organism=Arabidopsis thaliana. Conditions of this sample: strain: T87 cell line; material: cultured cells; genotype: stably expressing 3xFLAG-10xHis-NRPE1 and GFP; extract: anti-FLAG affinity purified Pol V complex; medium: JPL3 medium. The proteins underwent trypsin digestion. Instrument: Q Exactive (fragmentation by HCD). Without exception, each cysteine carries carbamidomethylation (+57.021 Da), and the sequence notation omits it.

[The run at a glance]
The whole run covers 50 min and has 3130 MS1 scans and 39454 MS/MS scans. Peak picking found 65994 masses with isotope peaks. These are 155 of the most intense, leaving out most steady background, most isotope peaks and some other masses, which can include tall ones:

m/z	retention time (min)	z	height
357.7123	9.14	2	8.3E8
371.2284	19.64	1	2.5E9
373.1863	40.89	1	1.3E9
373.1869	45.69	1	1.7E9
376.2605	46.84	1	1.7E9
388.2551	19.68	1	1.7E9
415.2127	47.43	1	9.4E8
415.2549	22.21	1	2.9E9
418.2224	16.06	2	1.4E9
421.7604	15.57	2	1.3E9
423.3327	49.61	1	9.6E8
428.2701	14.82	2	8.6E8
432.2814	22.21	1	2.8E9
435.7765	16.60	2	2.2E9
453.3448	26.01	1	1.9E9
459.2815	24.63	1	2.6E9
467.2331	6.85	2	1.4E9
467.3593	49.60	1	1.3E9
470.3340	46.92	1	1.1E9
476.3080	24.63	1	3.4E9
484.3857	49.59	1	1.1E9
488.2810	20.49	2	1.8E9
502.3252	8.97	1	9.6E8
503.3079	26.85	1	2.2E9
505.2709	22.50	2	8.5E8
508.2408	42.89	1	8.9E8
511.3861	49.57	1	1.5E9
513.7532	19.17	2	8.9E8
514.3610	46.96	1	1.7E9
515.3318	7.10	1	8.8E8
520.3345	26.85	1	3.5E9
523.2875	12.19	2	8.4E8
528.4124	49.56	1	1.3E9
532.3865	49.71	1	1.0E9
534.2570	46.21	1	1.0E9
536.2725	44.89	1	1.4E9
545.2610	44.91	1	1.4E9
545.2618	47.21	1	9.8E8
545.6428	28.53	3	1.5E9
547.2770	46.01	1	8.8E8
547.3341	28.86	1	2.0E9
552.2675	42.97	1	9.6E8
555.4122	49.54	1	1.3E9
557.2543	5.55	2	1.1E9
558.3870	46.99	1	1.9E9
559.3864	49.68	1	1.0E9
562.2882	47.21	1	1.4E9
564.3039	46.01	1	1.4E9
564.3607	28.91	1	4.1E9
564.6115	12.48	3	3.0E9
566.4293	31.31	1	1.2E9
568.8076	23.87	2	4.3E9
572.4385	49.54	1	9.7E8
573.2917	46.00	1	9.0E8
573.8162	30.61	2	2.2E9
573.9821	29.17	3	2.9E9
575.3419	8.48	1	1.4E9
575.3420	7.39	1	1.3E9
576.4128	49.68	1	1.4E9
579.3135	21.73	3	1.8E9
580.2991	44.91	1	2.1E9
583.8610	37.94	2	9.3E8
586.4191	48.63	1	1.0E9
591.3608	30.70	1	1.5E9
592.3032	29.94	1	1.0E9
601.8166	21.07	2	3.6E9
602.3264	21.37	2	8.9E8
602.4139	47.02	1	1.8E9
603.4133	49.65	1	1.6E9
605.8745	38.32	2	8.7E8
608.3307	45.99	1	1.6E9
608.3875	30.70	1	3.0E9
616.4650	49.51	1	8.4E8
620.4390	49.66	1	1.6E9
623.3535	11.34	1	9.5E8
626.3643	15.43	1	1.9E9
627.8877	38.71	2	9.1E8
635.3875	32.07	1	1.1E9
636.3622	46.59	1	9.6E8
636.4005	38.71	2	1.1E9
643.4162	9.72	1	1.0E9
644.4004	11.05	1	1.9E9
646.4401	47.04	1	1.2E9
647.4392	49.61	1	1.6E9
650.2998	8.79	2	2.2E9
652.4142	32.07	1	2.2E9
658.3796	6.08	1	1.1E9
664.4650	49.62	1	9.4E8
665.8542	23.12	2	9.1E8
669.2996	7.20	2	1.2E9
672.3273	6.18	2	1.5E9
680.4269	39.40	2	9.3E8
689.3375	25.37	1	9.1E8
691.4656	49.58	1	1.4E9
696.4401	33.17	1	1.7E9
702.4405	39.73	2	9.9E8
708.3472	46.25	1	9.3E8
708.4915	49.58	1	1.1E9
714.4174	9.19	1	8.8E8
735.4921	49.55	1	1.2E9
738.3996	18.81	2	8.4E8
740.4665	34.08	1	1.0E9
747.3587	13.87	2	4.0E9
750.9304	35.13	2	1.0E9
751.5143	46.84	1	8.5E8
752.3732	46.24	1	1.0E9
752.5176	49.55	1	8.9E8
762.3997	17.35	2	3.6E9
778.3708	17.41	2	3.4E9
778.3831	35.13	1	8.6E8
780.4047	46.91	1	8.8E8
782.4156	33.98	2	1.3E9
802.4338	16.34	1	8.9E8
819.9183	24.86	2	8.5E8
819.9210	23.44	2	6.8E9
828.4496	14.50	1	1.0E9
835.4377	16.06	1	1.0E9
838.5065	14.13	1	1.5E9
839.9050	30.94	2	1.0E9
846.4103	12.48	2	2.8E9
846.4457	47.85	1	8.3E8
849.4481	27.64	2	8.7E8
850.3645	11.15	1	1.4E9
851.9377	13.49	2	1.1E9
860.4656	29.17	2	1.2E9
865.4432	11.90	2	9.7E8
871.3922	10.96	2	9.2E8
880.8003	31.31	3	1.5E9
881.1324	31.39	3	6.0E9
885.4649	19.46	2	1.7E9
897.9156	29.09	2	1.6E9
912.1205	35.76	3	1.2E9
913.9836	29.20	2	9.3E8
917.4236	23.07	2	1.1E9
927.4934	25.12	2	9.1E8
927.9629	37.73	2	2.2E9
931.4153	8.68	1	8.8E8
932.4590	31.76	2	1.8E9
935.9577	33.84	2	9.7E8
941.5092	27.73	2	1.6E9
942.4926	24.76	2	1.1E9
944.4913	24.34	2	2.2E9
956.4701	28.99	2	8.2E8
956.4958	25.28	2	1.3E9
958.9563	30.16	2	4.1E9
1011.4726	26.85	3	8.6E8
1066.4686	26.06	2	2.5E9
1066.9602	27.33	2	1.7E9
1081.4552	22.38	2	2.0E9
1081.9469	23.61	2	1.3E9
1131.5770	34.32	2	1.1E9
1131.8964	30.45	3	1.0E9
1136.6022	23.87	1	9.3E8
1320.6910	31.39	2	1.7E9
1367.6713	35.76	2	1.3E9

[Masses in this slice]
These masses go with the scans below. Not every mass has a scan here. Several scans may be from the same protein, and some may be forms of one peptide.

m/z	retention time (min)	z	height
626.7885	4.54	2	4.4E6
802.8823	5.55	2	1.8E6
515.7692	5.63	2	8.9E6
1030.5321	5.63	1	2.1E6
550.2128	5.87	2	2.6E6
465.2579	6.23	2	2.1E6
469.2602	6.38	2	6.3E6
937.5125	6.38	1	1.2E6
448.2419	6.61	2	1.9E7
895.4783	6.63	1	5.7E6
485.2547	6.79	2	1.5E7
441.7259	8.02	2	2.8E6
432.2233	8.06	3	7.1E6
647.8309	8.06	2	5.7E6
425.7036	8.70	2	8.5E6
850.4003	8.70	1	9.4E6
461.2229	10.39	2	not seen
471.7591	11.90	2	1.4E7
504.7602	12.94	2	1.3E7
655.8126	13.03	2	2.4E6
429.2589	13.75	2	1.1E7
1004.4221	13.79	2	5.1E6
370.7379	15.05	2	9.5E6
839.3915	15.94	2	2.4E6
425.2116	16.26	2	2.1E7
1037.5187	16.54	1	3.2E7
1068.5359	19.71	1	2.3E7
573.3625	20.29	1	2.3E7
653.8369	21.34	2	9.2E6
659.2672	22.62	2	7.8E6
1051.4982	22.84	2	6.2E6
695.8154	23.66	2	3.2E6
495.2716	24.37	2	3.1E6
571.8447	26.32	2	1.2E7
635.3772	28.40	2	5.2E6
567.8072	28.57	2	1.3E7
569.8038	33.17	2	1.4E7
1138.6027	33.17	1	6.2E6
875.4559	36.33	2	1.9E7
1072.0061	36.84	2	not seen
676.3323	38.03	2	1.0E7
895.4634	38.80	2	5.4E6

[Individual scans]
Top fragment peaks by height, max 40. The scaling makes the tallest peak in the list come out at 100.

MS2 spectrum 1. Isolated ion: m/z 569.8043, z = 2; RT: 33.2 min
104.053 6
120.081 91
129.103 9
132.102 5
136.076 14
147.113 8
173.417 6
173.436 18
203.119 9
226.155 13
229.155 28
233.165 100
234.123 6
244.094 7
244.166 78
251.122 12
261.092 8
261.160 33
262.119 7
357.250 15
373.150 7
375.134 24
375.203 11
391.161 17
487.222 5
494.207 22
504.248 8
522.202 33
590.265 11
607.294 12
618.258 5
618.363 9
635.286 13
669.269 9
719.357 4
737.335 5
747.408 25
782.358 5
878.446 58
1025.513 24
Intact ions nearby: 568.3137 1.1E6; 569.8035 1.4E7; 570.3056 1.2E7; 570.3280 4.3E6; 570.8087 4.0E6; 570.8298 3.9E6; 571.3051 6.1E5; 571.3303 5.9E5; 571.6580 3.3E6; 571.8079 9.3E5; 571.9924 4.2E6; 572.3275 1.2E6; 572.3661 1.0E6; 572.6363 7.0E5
Assignments:
147.113	y1
244.166	y2
357.250	y3
618.363	y5
747.408	y6
878.446	y7
1025.513	y8
261.160	b2
635.286	b5
782.358	b6
129.103	y1-18
226.155	y2-18
618.258	b5-17
233.165	a2
607.294	a5
234.123	internal NF-28
244.094	internal EN
261.092	internal ME
262.119	internal NF
373.150	internal ENF-18
375.134	internal MEN
375.203	internal NFL
391.161	internal ENF
504.248	internal ENFL
522.202	internal FMEN
104.053	M immonium
120.081	F immonium
Putative peptide: IFMENFLPK (0.99)

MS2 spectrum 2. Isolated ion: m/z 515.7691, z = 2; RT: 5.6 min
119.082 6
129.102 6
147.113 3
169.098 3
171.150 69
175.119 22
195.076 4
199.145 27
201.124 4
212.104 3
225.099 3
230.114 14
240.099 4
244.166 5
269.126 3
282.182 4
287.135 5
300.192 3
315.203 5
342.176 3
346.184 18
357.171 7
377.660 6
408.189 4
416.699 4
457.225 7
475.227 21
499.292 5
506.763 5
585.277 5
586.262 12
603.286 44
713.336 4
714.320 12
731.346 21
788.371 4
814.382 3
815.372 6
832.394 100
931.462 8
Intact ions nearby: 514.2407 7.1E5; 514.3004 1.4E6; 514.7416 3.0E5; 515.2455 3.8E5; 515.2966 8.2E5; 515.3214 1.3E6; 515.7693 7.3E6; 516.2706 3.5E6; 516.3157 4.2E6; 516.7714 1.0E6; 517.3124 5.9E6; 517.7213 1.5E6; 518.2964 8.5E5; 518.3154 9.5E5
Assignments:
175.119	y1
346.184	y3
475.227	y4
603.286	y5
731.346	y6
832.394	y7
416.699	y7^2
931.462	y8
199.145	b2
300.192	b3
585.277	y5-18
586.262	y5-17
713.336	y6-18
714.320	y6-17
357.171	y6-18^2
814.382	y7-18
815.372	y7-17
408.189	y7-17^2
457.225	y8-18^2
282.182	b3-18
171.150	a2
506.763	precursor-18^2
201.124	internal VT
212.104	internal TQ-18
230.114	internal TQ
Putative peptide: VVTQQEGNR (0.99)

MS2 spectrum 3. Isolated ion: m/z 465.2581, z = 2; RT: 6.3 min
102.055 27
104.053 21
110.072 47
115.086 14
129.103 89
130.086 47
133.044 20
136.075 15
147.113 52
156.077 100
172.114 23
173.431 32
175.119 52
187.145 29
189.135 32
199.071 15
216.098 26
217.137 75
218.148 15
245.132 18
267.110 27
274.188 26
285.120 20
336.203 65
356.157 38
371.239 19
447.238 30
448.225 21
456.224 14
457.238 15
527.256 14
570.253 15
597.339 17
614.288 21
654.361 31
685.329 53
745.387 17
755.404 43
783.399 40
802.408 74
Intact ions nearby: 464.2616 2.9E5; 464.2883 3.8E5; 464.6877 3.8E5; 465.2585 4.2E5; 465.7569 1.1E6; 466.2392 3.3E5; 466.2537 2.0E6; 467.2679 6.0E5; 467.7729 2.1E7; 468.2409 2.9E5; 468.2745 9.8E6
Assignments:
147.113	y1
371.239	b3
597.339	b5
654.361	b6
783.399	b7
129.103	y1-18
130.086	y1-17
187.145	a2
755.404	a7
102.055	E immonium
Putative peptide: TLRPEGEK (0.99)

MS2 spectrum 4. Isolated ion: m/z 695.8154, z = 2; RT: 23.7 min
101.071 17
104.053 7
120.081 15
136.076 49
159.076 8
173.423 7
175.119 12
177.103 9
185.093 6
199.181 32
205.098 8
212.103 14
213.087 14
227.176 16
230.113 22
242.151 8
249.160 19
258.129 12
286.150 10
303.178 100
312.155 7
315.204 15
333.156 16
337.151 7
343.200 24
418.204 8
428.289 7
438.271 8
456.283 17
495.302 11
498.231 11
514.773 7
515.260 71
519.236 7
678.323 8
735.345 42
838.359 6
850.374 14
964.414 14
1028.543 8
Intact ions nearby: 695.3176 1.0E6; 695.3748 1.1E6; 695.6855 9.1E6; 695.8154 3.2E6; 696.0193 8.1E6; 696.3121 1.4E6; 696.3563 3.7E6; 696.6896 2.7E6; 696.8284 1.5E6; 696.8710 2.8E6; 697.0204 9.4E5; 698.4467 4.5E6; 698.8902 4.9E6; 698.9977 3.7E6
Assignments:
838.359	y7
249.160	a2
101.071	Q immonium
104.053	M immonium
120.081	F immonium
136.076	Y immonium
Putative peptide: YLFETQMDESK (0.60)

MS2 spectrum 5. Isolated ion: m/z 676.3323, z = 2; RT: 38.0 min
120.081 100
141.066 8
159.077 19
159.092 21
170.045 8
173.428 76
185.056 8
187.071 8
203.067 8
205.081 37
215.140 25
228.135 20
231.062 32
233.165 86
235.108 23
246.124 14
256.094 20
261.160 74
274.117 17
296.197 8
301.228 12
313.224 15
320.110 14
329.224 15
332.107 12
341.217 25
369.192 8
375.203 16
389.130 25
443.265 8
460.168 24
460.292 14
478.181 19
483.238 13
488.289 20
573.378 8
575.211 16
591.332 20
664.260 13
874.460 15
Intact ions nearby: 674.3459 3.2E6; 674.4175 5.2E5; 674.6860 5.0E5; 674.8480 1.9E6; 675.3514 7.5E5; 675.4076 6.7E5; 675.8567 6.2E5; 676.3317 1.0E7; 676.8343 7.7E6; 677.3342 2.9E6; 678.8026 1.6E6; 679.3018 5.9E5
Assignments:
205.081	y2
320.110	y3
478.181	y5
664.260	y6
261.160	b2
488.289	b5
187.071	y2-18
460.168	y5-18
233.165	a2
460.292	a5
141.066	internal GT-18
159.077	internal GT
203.067	internal DD-28
228.135	internal IGG
231.062	internal DD
332.107	internal TDD
341.217	internal IGGL
375.203	internal FIGG
389.130	internal GTDD
120.081	F immonium
159.092	W immonium
Putative peptide: LFIGGLSWGTDDA (0.99)

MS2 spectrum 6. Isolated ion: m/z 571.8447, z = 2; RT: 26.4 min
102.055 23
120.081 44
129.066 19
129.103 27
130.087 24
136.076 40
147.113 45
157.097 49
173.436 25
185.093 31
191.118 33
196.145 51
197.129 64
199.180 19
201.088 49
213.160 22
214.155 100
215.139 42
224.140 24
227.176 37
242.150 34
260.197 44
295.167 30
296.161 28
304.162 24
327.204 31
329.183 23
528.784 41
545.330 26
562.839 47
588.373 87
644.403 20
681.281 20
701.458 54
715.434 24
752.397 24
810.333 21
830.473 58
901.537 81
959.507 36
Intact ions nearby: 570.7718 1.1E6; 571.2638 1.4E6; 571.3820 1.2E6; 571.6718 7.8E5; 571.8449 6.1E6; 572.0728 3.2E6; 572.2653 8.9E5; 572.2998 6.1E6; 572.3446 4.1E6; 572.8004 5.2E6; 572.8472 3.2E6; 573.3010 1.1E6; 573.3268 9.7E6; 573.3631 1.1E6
Assignments:
147.113	y1
260.197	y2
588.373	y5
701.458	y6
901.537	y8
242.150	b2
129.103	y1-18
130.087	y1-17
224.140	b2-18
296.161	b3-17
214.155	a2
562.839	precursor-18^2
329.183	internal AKE
102.055	E immonium
Putative peptide: QLAELAKELK (0.98)
Looks chimeric with: SPEDAVADVLK, charge 2, m/z 572.30; its peaks: b2 185.093, y5 545.330, y6 644.403, y7 715.434, y9 959.507

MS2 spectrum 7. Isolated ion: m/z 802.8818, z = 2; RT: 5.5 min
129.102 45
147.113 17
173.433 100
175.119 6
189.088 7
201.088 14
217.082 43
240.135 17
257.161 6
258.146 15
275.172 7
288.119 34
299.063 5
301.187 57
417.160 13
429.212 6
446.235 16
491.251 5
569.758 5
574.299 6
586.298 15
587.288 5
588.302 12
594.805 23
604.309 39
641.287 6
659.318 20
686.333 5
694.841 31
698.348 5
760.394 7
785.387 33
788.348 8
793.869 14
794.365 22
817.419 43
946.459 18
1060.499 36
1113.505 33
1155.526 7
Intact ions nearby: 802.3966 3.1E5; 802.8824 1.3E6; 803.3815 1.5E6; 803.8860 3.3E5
Assignments:
147.113	y1
275.172	y2
446.235	y4
604.309	y6
760.394	y8
817.419	y9
946.459	y10
1060.499	y11
594.805	y12^2
659.318	y13^2
694.841	y14^2
217.082	b2
288.119	b3
417.160	b4
788.348	b7
129.102	y1-18
257.161	y2-18
258.146	y2-17
429.212	y4-17
586.298	y6-18
686.333	y14-17^2
641.287	b6-18
189.088	a2
793.869	precursor-18^2
794.365	precursor-17^2
201.088	internal EA
Putative peptide: SEAEKNEGGVGTGNQK (0.99)

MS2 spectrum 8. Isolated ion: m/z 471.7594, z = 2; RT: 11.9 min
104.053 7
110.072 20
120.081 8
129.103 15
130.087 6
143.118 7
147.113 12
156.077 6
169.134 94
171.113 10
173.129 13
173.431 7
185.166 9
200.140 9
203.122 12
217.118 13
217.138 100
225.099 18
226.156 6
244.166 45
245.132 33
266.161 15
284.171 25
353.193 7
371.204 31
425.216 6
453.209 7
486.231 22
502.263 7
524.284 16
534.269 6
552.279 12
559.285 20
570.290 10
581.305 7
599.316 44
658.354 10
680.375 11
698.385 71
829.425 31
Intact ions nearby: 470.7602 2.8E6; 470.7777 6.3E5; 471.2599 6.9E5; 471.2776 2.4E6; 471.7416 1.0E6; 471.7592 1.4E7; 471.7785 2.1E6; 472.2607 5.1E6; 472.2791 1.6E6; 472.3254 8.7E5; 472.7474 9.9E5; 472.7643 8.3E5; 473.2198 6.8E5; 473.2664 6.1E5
Assignments:
147.113	y1
284.171	y2
371.204	y3
486.231	y4
599.316	y5
698.385	y6
829.425	y7
245.132	b2
129.103	y1-18
130.087	y1-17
266.161	y2-18
353.193	y3-18
581.305	y5-18
680.375	y6-18
217.138	a2
225.099	internal SH
453.209	internal LDSH
104.053	M immonium
110.072	H immonium
Putative peptide: IMVLDSHK (0.99)

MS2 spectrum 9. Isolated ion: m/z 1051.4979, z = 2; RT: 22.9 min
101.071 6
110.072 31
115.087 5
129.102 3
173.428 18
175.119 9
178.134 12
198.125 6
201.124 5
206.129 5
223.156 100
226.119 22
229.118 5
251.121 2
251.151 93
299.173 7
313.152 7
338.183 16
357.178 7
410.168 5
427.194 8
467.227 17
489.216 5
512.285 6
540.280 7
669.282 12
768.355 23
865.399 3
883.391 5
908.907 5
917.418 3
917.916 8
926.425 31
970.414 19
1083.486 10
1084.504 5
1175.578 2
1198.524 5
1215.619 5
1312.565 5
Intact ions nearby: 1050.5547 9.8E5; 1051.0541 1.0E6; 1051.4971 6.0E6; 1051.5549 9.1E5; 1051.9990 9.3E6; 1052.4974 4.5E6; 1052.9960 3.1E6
Assignments:
175.119	y1
338.183	y2
467.227	y3
669.282	y5
768.355	y6
883.391	y7
970.414	y8
1083.486	y9
1198.524	y10
1312.565	y11
926.425	y16^2
251.151	b2
917.418	y16-18^2
917.916	y16-17^2
223.156	a2
198.125	internal PQ-28
201.124	internal IS
226.119	internal PQ
229.118	internal DI
313.152	internal PQS
427.194	internal PQSN
540.280	internal PQSNL
101.071	Q immonium
110.072	H immonium
Putative peptide: HLPQSNLNDISDVSDEYR (0.99)

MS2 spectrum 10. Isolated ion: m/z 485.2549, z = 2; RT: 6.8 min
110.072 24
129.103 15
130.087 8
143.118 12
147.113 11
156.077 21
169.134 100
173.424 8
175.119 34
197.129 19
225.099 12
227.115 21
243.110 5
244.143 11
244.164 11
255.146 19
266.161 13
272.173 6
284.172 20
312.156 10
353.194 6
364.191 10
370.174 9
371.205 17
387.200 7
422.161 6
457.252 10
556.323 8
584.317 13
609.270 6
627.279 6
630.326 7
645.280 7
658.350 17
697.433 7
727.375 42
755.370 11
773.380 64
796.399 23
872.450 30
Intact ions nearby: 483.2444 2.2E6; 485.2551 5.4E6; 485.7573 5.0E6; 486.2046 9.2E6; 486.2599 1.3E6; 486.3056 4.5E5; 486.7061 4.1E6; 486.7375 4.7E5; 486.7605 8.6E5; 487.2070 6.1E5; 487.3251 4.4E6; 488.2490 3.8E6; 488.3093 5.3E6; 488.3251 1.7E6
Assignments:
147.113	y1
284.172	y2
371.205	y3
658.350	y6
773.380	y7
872.450	y8
197.129	b2
312.156	b3
129.103	y1-18
130.087	y1-17
266.161	y2-18
353.194	y3-18
755.370	y7-18
169.134	a2
225.099	internal SH
110.072	H immonium
Putative peptide: PVDSSLSHK (0.99)

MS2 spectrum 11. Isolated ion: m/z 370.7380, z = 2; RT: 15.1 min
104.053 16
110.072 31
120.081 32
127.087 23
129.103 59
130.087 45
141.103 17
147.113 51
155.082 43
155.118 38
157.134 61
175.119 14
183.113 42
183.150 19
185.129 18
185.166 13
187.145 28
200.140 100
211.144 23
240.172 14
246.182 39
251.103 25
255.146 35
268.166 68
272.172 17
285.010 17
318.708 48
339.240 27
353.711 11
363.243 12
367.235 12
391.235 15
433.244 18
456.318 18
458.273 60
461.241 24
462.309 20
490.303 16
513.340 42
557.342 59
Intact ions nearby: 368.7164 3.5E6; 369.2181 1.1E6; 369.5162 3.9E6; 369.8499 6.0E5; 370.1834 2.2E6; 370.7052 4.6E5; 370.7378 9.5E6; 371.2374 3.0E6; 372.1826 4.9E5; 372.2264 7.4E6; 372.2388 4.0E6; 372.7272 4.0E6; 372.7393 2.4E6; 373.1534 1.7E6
Assignments:
147.113	y1
246.182	y2
456.318	y4
513.340	y5
129.103	y1-18
130.087	y1-17
200.140	a2
268.166	internal LGP
367.235	internal GPLV
Putative peptide: NLGPLVK (0.95)

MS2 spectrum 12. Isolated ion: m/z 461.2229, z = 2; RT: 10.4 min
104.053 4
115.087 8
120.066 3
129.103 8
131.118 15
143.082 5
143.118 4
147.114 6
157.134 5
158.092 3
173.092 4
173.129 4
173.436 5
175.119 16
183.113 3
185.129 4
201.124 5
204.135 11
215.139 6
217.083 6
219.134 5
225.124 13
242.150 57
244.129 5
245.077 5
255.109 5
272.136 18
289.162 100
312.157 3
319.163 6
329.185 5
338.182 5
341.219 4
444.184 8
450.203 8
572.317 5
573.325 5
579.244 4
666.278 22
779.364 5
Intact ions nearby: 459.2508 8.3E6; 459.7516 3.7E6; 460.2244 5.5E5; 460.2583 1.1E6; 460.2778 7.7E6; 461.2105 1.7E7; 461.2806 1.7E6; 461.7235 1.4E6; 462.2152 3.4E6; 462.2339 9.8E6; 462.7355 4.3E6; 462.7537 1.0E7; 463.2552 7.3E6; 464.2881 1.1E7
Assignments:
147.114	y1
204.135	y2
319.163	y3
450.203	y4
579.244	y5
666.278	y6
779.364	y7
143.082	b2
129.103	y1-18
115.087	a2
104.053	M immonium
Putative peptide: AAISEMDGK (0.99)

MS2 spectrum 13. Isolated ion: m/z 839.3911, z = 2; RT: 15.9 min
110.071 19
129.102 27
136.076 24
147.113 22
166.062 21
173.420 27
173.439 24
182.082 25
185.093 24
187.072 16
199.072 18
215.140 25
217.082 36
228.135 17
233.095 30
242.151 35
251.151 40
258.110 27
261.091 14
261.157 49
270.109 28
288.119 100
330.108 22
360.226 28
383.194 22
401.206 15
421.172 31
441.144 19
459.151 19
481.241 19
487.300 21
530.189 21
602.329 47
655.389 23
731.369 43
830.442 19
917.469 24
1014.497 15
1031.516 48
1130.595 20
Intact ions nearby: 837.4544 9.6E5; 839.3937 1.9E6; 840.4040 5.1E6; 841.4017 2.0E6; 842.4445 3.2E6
Assignments:
147.113	y1
261.157	y2
360.226	y3
602.329	y7
731.369	y8
830.442	y9
917.469	y10
1031.516	y11
1130.595	y12
261.091	b2
129.102	y1-18
1014.497	y11-17
330.108	b3-18
459.151	b4-18
530.189	b5-18
233.095	a2
228.135	internal GAV
270.109	internal SEA-18
288.119	internal SEA
Putative peptide: EMSEAVNSVEGGGAVNK (0.99)

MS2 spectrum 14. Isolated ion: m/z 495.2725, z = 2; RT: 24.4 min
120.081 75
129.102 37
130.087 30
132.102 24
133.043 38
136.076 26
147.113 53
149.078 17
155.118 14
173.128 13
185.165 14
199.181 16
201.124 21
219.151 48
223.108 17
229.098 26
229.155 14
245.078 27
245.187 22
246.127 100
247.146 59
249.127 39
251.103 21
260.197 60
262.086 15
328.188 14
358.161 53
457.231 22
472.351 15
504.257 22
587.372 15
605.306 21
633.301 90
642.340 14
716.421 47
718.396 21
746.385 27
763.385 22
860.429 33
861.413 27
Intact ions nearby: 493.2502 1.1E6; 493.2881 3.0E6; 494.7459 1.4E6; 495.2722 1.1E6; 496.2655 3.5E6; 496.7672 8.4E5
Assignments:
147.113	y1
260.197	y2
472.351	y4
716.421	y6
129.102	y1-18
130.087	y1-17
133.043	a1
246.127	a2
358.161	internal LDE
457.231	internal DELV
Putative peptide: CLDELVLK (0.99)

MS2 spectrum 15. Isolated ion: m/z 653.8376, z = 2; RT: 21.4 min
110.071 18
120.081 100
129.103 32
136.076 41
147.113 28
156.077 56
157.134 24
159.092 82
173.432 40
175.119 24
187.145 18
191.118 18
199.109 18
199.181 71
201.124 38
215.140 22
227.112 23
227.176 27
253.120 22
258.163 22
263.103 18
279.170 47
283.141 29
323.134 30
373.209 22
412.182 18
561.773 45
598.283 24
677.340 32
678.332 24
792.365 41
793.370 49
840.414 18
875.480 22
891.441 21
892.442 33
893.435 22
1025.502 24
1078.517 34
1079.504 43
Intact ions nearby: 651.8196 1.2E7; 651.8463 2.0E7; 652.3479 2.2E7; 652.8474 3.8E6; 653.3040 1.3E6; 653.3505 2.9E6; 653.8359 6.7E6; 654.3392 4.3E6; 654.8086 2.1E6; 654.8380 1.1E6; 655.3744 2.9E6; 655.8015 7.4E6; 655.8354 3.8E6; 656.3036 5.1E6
Assignments:
156.077	y1
227.112	y2
598.283	y5
840.414	y7
1025.502	y9
561.773	y10^2
157.134	a2
110.071	H immonium
Putative peptide: LAPGQEIELEAH (0.99)

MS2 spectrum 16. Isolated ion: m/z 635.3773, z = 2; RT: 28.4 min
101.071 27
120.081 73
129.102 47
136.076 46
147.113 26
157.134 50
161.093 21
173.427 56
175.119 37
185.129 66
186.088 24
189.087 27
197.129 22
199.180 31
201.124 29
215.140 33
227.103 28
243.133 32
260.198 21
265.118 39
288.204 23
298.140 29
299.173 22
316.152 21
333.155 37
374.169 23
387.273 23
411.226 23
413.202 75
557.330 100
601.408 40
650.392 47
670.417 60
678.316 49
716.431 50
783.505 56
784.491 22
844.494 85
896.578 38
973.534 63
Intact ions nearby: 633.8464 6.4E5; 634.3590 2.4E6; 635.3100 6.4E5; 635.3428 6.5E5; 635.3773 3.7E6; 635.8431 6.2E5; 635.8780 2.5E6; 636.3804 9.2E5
Assignments:
147.113	y1
260.198	y2
557.330	y5
670.417	y6
783.505	y7
896.578	y8
189.087	b2
374.169	b4
129.102	y1-18
161.093	a2
298.140	internal PEA
299.173	internal GQL
411.226	internal LPEA
101.071	Q immonium
Putative peptide: STGQLILPEALK (0.99)

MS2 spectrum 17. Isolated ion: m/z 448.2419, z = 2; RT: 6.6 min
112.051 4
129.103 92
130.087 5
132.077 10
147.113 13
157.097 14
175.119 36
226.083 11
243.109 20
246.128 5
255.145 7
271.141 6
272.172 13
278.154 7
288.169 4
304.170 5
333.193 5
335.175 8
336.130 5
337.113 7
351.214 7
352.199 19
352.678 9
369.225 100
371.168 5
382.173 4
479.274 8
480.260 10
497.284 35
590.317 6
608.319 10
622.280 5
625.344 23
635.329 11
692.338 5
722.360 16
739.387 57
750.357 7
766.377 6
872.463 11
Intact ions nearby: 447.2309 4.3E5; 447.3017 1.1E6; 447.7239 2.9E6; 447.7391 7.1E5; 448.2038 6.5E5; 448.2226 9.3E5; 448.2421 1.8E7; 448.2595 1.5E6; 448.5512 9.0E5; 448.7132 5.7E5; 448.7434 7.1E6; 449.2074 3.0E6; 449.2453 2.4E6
Assignments:
175.119	y1
272.172	y2
369.225	y3
497.284	y4
625.344	y5
739.387	y6
157.097	b2
271.141	b3
255.145	y2-17
351.214	y3-18
352.199	y3-17
479.274	y4-18
480.260	y4-17
608.319	y5-17
722.360	y6-17
382.173	b4-17
129.103	a2
243.109	internal NQ
371.168	internal NQQ
Putative peptide: GVNQQPPR (0.99)

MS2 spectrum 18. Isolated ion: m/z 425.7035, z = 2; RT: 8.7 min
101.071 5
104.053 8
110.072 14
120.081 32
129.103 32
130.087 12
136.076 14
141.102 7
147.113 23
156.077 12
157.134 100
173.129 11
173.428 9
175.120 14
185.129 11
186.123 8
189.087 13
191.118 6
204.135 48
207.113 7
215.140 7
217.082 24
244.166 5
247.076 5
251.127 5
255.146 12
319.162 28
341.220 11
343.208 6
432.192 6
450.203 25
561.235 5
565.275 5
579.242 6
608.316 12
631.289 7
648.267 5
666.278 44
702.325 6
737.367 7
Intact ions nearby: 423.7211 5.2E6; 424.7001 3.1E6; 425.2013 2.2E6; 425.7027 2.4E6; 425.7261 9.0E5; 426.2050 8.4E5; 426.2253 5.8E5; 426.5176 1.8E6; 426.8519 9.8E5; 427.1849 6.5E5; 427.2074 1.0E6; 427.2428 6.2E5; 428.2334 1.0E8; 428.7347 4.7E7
Against scan 12, the neutral mass is about 71.04 Da lighter. The peaks in common include that scan's y1, y2, y3, y4, y5 and y6.
Assignments:
147.113	y1
204.135	y2
319.162	y3
450.203	y4
579.242	y5
666.278	y6
185.129	b2
129.103	y1-18
130.087	y1-17
186.123	y2-18
432.192	y4-18
561.235	y5-18
648.267	y6-18
157.134	a2
244.166	a3
189.087	internal SE-28
217.082	internal SE
247.076	internal MD
104.053	M immonium
Putative peptide: AISEMDGK (0.99)

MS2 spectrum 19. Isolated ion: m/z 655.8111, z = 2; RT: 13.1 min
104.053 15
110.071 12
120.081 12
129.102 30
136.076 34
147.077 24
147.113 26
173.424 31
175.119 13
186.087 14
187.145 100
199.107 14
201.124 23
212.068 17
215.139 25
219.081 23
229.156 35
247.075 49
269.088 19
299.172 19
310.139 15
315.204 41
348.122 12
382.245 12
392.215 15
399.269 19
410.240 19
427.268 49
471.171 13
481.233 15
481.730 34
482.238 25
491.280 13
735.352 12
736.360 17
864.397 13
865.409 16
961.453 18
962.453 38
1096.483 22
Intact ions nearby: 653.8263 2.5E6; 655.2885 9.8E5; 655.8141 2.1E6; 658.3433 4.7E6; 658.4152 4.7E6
Assignments:
147.113	y1
315.204	y3
1096.483	y10
215.139	b2
129.102	y1-18
201.124	y2-17
187.145	a2
136.076	Y immonium
Putative peptide: TLDSDATYEPAK (0.90)

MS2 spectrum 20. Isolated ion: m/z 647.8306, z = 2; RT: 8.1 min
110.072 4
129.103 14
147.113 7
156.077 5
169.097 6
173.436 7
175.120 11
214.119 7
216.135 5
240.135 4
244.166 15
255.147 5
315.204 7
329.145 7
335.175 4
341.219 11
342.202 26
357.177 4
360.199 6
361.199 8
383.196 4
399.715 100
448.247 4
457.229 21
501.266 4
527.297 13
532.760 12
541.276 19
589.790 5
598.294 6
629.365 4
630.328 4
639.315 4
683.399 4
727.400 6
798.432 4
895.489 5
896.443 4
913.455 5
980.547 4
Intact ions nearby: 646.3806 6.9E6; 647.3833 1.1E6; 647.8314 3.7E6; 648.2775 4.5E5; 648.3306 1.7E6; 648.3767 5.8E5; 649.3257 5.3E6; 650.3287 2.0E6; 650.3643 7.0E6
Assignments:
175.120	y1
527.297	y5
683.399	y6
342.202	y6^2
798.432	y7
399.715	y7^2
913.455	y8
457.229	y8^2
541.276	y10^2
598.294	y11^2
214.119	b2
255.147	y2-17
532.760	y10-17^2
589.790	y11-17^2
639.315	precursor-17^2
169.097	internal PA
Putative peptide: VNPAN(+0.98)DRPSAPR (0.99)

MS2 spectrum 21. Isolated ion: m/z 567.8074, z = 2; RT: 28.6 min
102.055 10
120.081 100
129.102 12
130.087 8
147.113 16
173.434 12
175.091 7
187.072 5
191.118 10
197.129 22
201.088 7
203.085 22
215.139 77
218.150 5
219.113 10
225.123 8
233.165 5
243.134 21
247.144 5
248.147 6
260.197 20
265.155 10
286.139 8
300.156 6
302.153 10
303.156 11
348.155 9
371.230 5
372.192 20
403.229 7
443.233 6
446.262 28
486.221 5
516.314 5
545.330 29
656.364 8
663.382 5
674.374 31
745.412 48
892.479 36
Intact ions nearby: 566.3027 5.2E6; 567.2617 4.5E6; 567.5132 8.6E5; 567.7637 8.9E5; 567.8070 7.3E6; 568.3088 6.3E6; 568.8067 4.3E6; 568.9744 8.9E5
Assignments:
147.113	y1
260.197	y2
446.262	y4
545.330	y5
674.374	y6
745.412	y7
892.479	y8
243.134	b2
129.102	y1-18
130.087	y1-17
371.230	y3-18
656.364	y6-18
225.123	b2-18
372.192	b3-18
443.233	b4-18
102.055	a1
215.139	a2
187.072	internal GE
191.118	internal FA-28
201.088	internal AE
219.113	internal FA
286.139	internal EVG
300.156	internal AEV
348.155	internal FAE
120.081	F immonium
Putative peptide: ELFAEVGELK (0.99)

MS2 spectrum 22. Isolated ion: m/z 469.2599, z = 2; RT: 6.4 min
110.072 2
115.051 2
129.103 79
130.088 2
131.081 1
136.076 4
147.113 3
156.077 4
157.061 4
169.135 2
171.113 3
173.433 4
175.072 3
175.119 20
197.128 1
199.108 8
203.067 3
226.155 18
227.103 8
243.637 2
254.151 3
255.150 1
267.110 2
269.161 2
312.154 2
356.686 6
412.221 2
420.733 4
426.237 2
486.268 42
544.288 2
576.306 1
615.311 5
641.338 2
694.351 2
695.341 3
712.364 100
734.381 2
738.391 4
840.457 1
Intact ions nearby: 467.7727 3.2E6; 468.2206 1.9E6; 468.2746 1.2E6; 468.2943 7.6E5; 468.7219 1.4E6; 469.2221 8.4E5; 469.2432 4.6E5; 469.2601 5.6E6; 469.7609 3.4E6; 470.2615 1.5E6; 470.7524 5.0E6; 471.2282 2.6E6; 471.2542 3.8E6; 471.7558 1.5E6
Assignments:
175.119	y1
486.268	y4
243.637	y4^2
615.311	y5
712.364	y6
356.686	y6^2
840.457	y7
420.733	y7^2
226.155	b2
694.351	y6-18
695.341	y6-17
412.221	y7-17^2
169.135	internal PV-28
197.128	internal PV
199.108	internal PE-28
227.103	internal PE
312.154	internal PVD
Putative peptide: PKPEPVDR (0.99)

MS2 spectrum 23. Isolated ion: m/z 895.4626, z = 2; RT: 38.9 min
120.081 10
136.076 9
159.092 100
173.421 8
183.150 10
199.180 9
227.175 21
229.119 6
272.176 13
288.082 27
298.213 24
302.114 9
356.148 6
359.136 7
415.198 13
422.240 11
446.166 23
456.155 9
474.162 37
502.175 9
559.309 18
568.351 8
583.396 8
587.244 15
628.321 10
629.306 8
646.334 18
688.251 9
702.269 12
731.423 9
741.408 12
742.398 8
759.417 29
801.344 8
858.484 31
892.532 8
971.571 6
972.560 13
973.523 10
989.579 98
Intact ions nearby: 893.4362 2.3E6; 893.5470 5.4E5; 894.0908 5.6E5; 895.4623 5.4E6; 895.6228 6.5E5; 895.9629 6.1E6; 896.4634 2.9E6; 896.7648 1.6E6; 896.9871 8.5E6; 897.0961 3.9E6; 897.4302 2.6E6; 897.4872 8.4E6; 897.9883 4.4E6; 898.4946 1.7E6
Assignments:
568.351	y5
892.532	y8
989.579	y9
288.082	b3
474.162	b4
587.244	b5
702.269	b6
801.344	b7
971.571	y9-18
972.560	y9-17
456.155	b4-18
446.166	a4
229.119	internal ID
302.114	internal DW
359.136	internal GDW
415.198	internal DWI
422.240	internal PPLN
646.334	internal PPLNHS
159.092	W immonium
Putative peptide: DGDWIDVPPLNHSIVI (0.90)

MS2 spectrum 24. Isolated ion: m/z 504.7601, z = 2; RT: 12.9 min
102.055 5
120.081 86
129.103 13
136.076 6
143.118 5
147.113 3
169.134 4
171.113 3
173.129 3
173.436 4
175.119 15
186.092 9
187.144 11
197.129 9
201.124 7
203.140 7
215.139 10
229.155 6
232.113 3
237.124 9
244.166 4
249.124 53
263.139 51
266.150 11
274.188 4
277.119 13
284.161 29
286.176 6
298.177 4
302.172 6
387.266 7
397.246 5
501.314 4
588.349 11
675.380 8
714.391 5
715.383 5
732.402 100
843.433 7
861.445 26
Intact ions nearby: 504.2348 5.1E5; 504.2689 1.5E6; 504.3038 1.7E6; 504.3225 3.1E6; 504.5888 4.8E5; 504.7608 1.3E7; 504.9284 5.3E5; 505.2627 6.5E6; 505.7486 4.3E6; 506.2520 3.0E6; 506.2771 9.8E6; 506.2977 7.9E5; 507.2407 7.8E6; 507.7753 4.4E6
Assignments:
175.119	y1
274.188	y2
501.314	y4
588.349	y5
675.380	y6
732.402	y7
861.445	y8
277.119	b2
714.391	y7-18
843.433	y8-18
249.124	a2
102.055	E immonium
120.081	F immonium
Putative peptide: FEGSSNLVR (0.99)

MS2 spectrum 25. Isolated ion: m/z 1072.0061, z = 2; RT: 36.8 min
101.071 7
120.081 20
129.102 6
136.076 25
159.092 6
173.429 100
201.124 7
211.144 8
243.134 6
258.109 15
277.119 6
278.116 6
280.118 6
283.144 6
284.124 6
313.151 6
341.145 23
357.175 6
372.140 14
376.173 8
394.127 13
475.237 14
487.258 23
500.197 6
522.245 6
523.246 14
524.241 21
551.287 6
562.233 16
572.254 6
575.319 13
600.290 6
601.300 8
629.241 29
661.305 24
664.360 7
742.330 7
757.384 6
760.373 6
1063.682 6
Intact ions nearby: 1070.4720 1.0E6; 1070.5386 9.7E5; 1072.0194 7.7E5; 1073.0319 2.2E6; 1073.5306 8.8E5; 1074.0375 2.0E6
Assignments:
487.258	y4
601.300	y5
372.140	b3
500.197	b4
629.241	b5
742.330	b6
129.102	y1-18
101.071	Q immonium
Putative peptide: (+42.01)-AEEQEIVDSLSAEVNPDQK (0.40)

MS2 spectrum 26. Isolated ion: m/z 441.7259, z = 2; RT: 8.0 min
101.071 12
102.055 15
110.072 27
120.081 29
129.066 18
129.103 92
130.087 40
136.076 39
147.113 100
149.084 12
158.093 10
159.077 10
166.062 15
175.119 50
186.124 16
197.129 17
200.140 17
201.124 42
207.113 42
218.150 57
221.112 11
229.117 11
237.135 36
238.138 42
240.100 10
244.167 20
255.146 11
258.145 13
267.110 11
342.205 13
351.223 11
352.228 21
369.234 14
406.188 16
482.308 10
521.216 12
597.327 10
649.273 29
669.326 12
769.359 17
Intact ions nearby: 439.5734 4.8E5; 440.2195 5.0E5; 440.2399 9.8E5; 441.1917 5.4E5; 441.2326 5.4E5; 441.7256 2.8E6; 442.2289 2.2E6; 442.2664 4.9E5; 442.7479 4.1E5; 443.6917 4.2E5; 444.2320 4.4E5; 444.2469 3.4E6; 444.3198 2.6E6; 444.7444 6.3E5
Assignments:
669.326	y6
255.146	y2-17
186.124	a2
Putative peptide: VNPANDRP (0.45) or EVLYCAK (0.10)
Different peptides fit this precursor.

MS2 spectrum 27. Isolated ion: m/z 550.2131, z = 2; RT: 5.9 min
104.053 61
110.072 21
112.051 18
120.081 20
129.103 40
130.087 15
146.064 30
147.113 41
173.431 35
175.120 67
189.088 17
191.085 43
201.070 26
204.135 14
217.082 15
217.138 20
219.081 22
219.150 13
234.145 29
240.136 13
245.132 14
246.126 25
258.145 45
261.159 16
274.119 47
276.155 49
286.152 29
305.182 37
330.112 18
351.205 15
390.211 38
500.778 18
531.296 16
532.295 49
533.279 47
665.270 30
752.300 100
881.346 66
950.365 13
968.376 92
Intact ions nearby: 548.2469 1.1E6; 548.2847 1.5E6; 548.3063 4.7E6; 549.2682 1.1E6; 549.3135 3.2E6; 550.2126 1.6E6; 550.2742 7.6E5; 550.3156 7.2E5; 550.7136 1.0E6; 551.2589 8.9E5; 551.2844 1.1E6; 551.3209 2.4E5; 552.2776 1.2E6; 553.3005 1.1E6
Assignments:
175.120	y1
390.211	y4
665.270	y6
752.300	y7
881.346	y8
968.376	y9
219.081	b2
950.365	y9-18
201.070	b2-18
330.112	b3-18
191.085	a2
189.088	internal SE-28
217.082	internal SE
104.053	M immonium
Putative peptide: MSESDCGSAR (0.99)

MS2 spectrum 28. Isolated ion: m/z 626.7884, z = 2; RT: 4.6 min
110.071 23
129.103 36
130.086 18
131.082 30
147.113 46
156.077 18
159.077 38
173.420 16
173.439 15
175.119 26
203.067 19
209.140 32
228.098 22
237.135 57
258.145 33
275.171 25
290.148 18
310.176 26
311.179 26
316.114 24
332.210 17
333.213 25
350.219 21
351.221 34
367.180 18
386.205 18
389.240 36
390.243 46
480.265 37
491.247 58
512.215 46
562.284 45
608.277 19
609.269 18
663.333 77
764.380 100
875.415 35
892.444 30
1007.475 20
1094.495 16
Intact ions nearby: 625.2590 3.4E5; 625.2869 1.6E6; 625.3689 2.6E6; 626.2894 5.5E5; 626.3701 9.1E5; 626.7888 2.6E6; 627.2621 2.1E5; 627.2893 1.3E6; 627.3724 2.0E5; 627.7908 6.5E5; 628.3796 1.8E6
Assignments:
147.113	y1
275.171	y2
491.247	y4
562.284	y5
663.333	y6
764.380	y7
892.444	y8
1007.475	y9
1094.495	y10
159.077	b2
129.103	y1-18
130.086	y1-17
258.145	y2-17
386.205	y3-18
875.415	y8-17
228.098	b3-18
131.082	a2
203.067	internal SD
Putative peptide: ASSDQTTASEQK (0.99)

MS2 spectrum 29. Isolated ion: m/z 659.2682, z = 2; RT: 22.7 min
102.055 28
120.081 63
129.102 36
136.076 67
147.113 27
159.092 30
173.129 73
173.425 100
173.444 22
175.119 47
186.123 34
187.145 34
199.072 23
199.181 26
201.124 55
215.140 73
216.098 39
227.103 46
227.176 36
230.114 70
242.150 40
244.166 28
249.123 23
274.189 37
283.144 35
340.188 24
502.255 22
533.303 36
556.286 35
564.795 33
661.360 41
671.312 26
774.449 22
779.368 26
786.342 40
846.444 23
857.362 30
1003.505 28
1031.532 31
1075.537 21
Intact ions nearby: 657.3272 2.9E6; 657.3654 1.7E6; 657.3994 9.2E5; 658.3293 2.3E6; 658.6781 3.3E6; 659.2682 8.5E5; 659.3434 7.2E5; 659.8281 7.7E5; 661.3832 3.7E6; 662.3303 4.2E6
Assignments:
175.119	y1
556.286	y4
671.312	y5
786.342	y6
857.362	y7
102.055	a1
120.081	F immonium
Putative peptide: EDDTADDFSFR (0.99)

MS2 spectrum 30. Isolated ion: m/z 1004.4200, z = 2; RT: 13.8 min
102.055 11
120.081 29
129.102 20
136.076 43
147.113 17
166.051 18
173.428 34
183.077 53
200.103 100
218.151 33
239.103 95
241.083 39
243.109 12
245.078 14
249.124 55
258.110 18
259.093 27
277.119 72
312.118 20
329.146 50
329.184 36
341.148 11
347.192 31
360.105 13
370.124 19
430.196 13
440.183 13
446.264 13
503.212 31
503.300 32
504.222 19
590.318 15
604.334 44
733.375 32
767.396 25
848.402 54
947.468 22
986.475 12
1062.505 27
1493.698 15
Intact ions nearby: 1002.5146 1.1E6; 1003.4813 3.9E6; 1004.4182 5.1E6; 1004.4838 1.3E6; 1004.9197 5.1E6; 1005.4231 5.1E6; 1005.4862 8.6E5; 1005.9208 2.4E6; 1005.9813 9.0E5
Assignments:
147.113	y1
218.151	y2
347.192	y3
446.264	y4
604.334	y6
733.375	y7
848.402	y8
947.468	y9
1062.505	y10
200.103	b2
329.146	b3
129.102	y1-18
329.184	y3-18
183.077	b2-17
312.118	b3-17
440.183	b4-18
241.083	internal EE-18
245.078	internal ED
258.110	internal QE
259.093	internal EE
360.105	internal EDD
102.055	E immonium
Putative peptide: AQEEEDDEDVDETGVEAK (0.90)

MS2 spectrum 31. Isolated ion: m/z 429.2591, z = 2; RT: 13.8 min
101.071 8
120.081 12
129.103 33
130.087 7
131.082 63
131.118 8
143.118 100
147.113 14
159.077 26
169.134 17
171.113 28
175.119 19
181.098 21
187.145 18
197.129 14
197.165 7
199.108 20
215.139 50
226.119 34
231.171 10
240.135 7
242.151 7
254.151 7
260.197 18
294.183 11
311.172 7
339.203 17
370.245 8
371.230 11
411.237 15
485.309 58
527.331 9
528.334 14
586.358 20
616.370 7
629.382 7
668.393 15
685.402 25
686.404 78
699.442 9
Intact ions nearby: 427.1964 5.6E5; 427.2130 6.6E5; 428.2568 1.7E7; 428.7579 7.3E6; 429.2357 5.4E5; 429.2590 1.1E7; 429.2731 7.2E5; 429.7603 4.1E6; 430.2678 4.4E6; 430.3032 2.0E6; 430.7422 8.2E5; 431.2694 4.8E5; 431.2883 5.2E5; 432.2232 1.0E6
Assignments:
147.113	y1
260.197	y2
485.309	y4
586.358	y5
699.442	y6
159.077	b2
129.103	y1-18
130.087	y1-17
370.245	y3-18
371.230	y3-17
254.151	b3-18
131.082	a2
339.203	internal PQL
101.071	Q immonium
Putative peptide: SALTPQLK (0.99)

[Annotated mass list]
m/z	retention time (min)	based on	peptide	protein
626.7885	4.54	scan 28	ASSDQTTASEQK	hypothetical protein (A0A178W3A8)
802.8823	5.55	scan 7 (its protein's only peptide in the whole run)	SEAEKNEGGVGTGNQK	RACK1C (rests on one peptide)
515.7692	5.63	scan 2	VVTQQEGNR	ACO2
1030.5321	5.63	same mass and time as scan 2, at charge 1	VVTQQEGNR	ACO2
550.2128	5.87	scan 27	MSESDCGSAR	Small ribosomal subunit protein uS15c (A0A654EFC9)
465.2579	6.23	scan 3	TLRPEGEK	Small ribosomal subunit protein uS15c (A0A654EFC9)
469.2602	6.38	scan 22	PKPEPVDR	At2g45640
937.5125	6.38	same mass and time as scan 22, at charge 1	PKPEPVDR	At2g45640
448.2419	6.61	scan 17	GVNQQPPR	At2g45640
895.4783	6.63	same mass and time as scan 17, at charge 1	GVNQQPPR	At2g45640
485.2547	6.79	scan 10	PVDSSLSHK	hypothetical protein (A0A178W3A8)
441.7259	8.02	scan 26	VNPANDRP (only a guess)	RBG2, if the peptide is right
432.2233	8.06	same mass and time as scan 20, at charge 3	VNPAN(+0.98)DRPSAPR	RBG2
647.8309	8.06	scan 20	VNPAN(+0.98)DRPSAPR	RBG2
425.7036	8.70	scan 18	AISEMDGK	RBG2
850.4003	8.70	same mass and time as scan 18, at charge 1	AISEMDGK	RBG2
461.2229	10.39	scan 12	AAISEMDGK	RBG2
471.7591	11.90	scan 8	IMVLDSHK	PBD1
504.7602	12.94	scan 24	FEGSSNLVR	EXL3
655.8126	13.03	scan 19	TLDSDATYEPAK	LIG1
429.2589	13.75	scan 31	SALTPQLK	GRXS14
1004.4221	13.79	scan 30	AQEEEDDEDVDETGVEAK	At4g10480
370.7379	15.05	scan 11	NLGPLVK	EMB1467
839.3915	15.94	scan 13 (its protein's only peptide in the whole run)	EMSEAVNSVEGGGAVNK	NUP50B (rests on one peptide)
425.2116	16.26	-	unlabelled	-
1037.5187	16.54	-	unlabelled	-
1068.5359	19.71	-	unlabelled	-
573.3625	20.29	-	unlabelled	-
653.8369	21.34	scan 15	LAPGQEIELEAH	RNA polymerase subunit (Q8LD68)
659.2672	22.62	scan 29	EDDTADDFSFR	EMB514
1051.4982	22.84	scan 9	HLPQSNLNDISDVSDEYR	ACO2
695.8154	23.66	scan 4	YLFETQMDESK (uncertain)	Small ribosomal subunit protein uS15c (A0A654EFC9), if the peptide is right
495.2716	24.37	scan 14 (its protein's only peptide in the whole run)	CLDELVLK	At4g10100 (rests on one peptide)
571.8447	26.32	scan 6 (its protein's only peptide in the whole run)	QLAELAKELK	CORI3 (rests on one peptide)
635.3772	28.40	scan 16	STGQLILPEALK	SEC24B
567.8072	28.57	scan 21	ELFAEVGELK	ALY1
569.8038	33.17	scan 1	IFMENFLPK	CGS1
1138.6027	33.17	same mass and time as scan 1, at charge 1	IFMENFLPK	CGS1
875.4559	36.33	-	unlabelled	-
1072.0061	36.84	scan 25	(+42.01)-AEEQEIVDSLSAEVNPDQK (only a guess)	EMB514, if the peptide is right
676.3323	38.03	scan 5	LFIGGLSWGTDDA	RBG2
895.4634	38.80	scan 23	DGDWIDVPPLNHSIVI	ACO2

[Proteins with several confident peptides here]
- Scans 2, 9 and 23: 3 peptides of 1-aminocyclopropane-1-carboxylate oxidase 2 (ACO2, Q41931). These scans cover residues 97-114, 203-218 and 239-247 of its 320 residues.
- Scans 3 and 27: 2 peptides of Small ribosomal subunit protein uS15c (At1g15810, A0A654EFC9). These scans cover residues 231-238 and 343-352 of its 419 residues. Scan 4 may belong here too.
- Scans 5, 12, 18 and 20: 4 peptides of Glycine-rich RNA-binding protein 2, mitochondrial (RBG2, Q9SVM8). These scans cover residues 37-49, 91-99 and 108-119 of its 158 residues. Scan 26 may belong here too.
- Scans 10 and 28: 2 peptides of hypothetical protein (At1g27090, A0A178W3A8). These scans cover residues 90-101 and 187-195 of its 420 residues.
- Scans 17 and 22: 2 peptides of Histone deacetylase complex subunit SAP18 (At2g45640, O64644). These scans cover residues 20-35 of its 152 residues.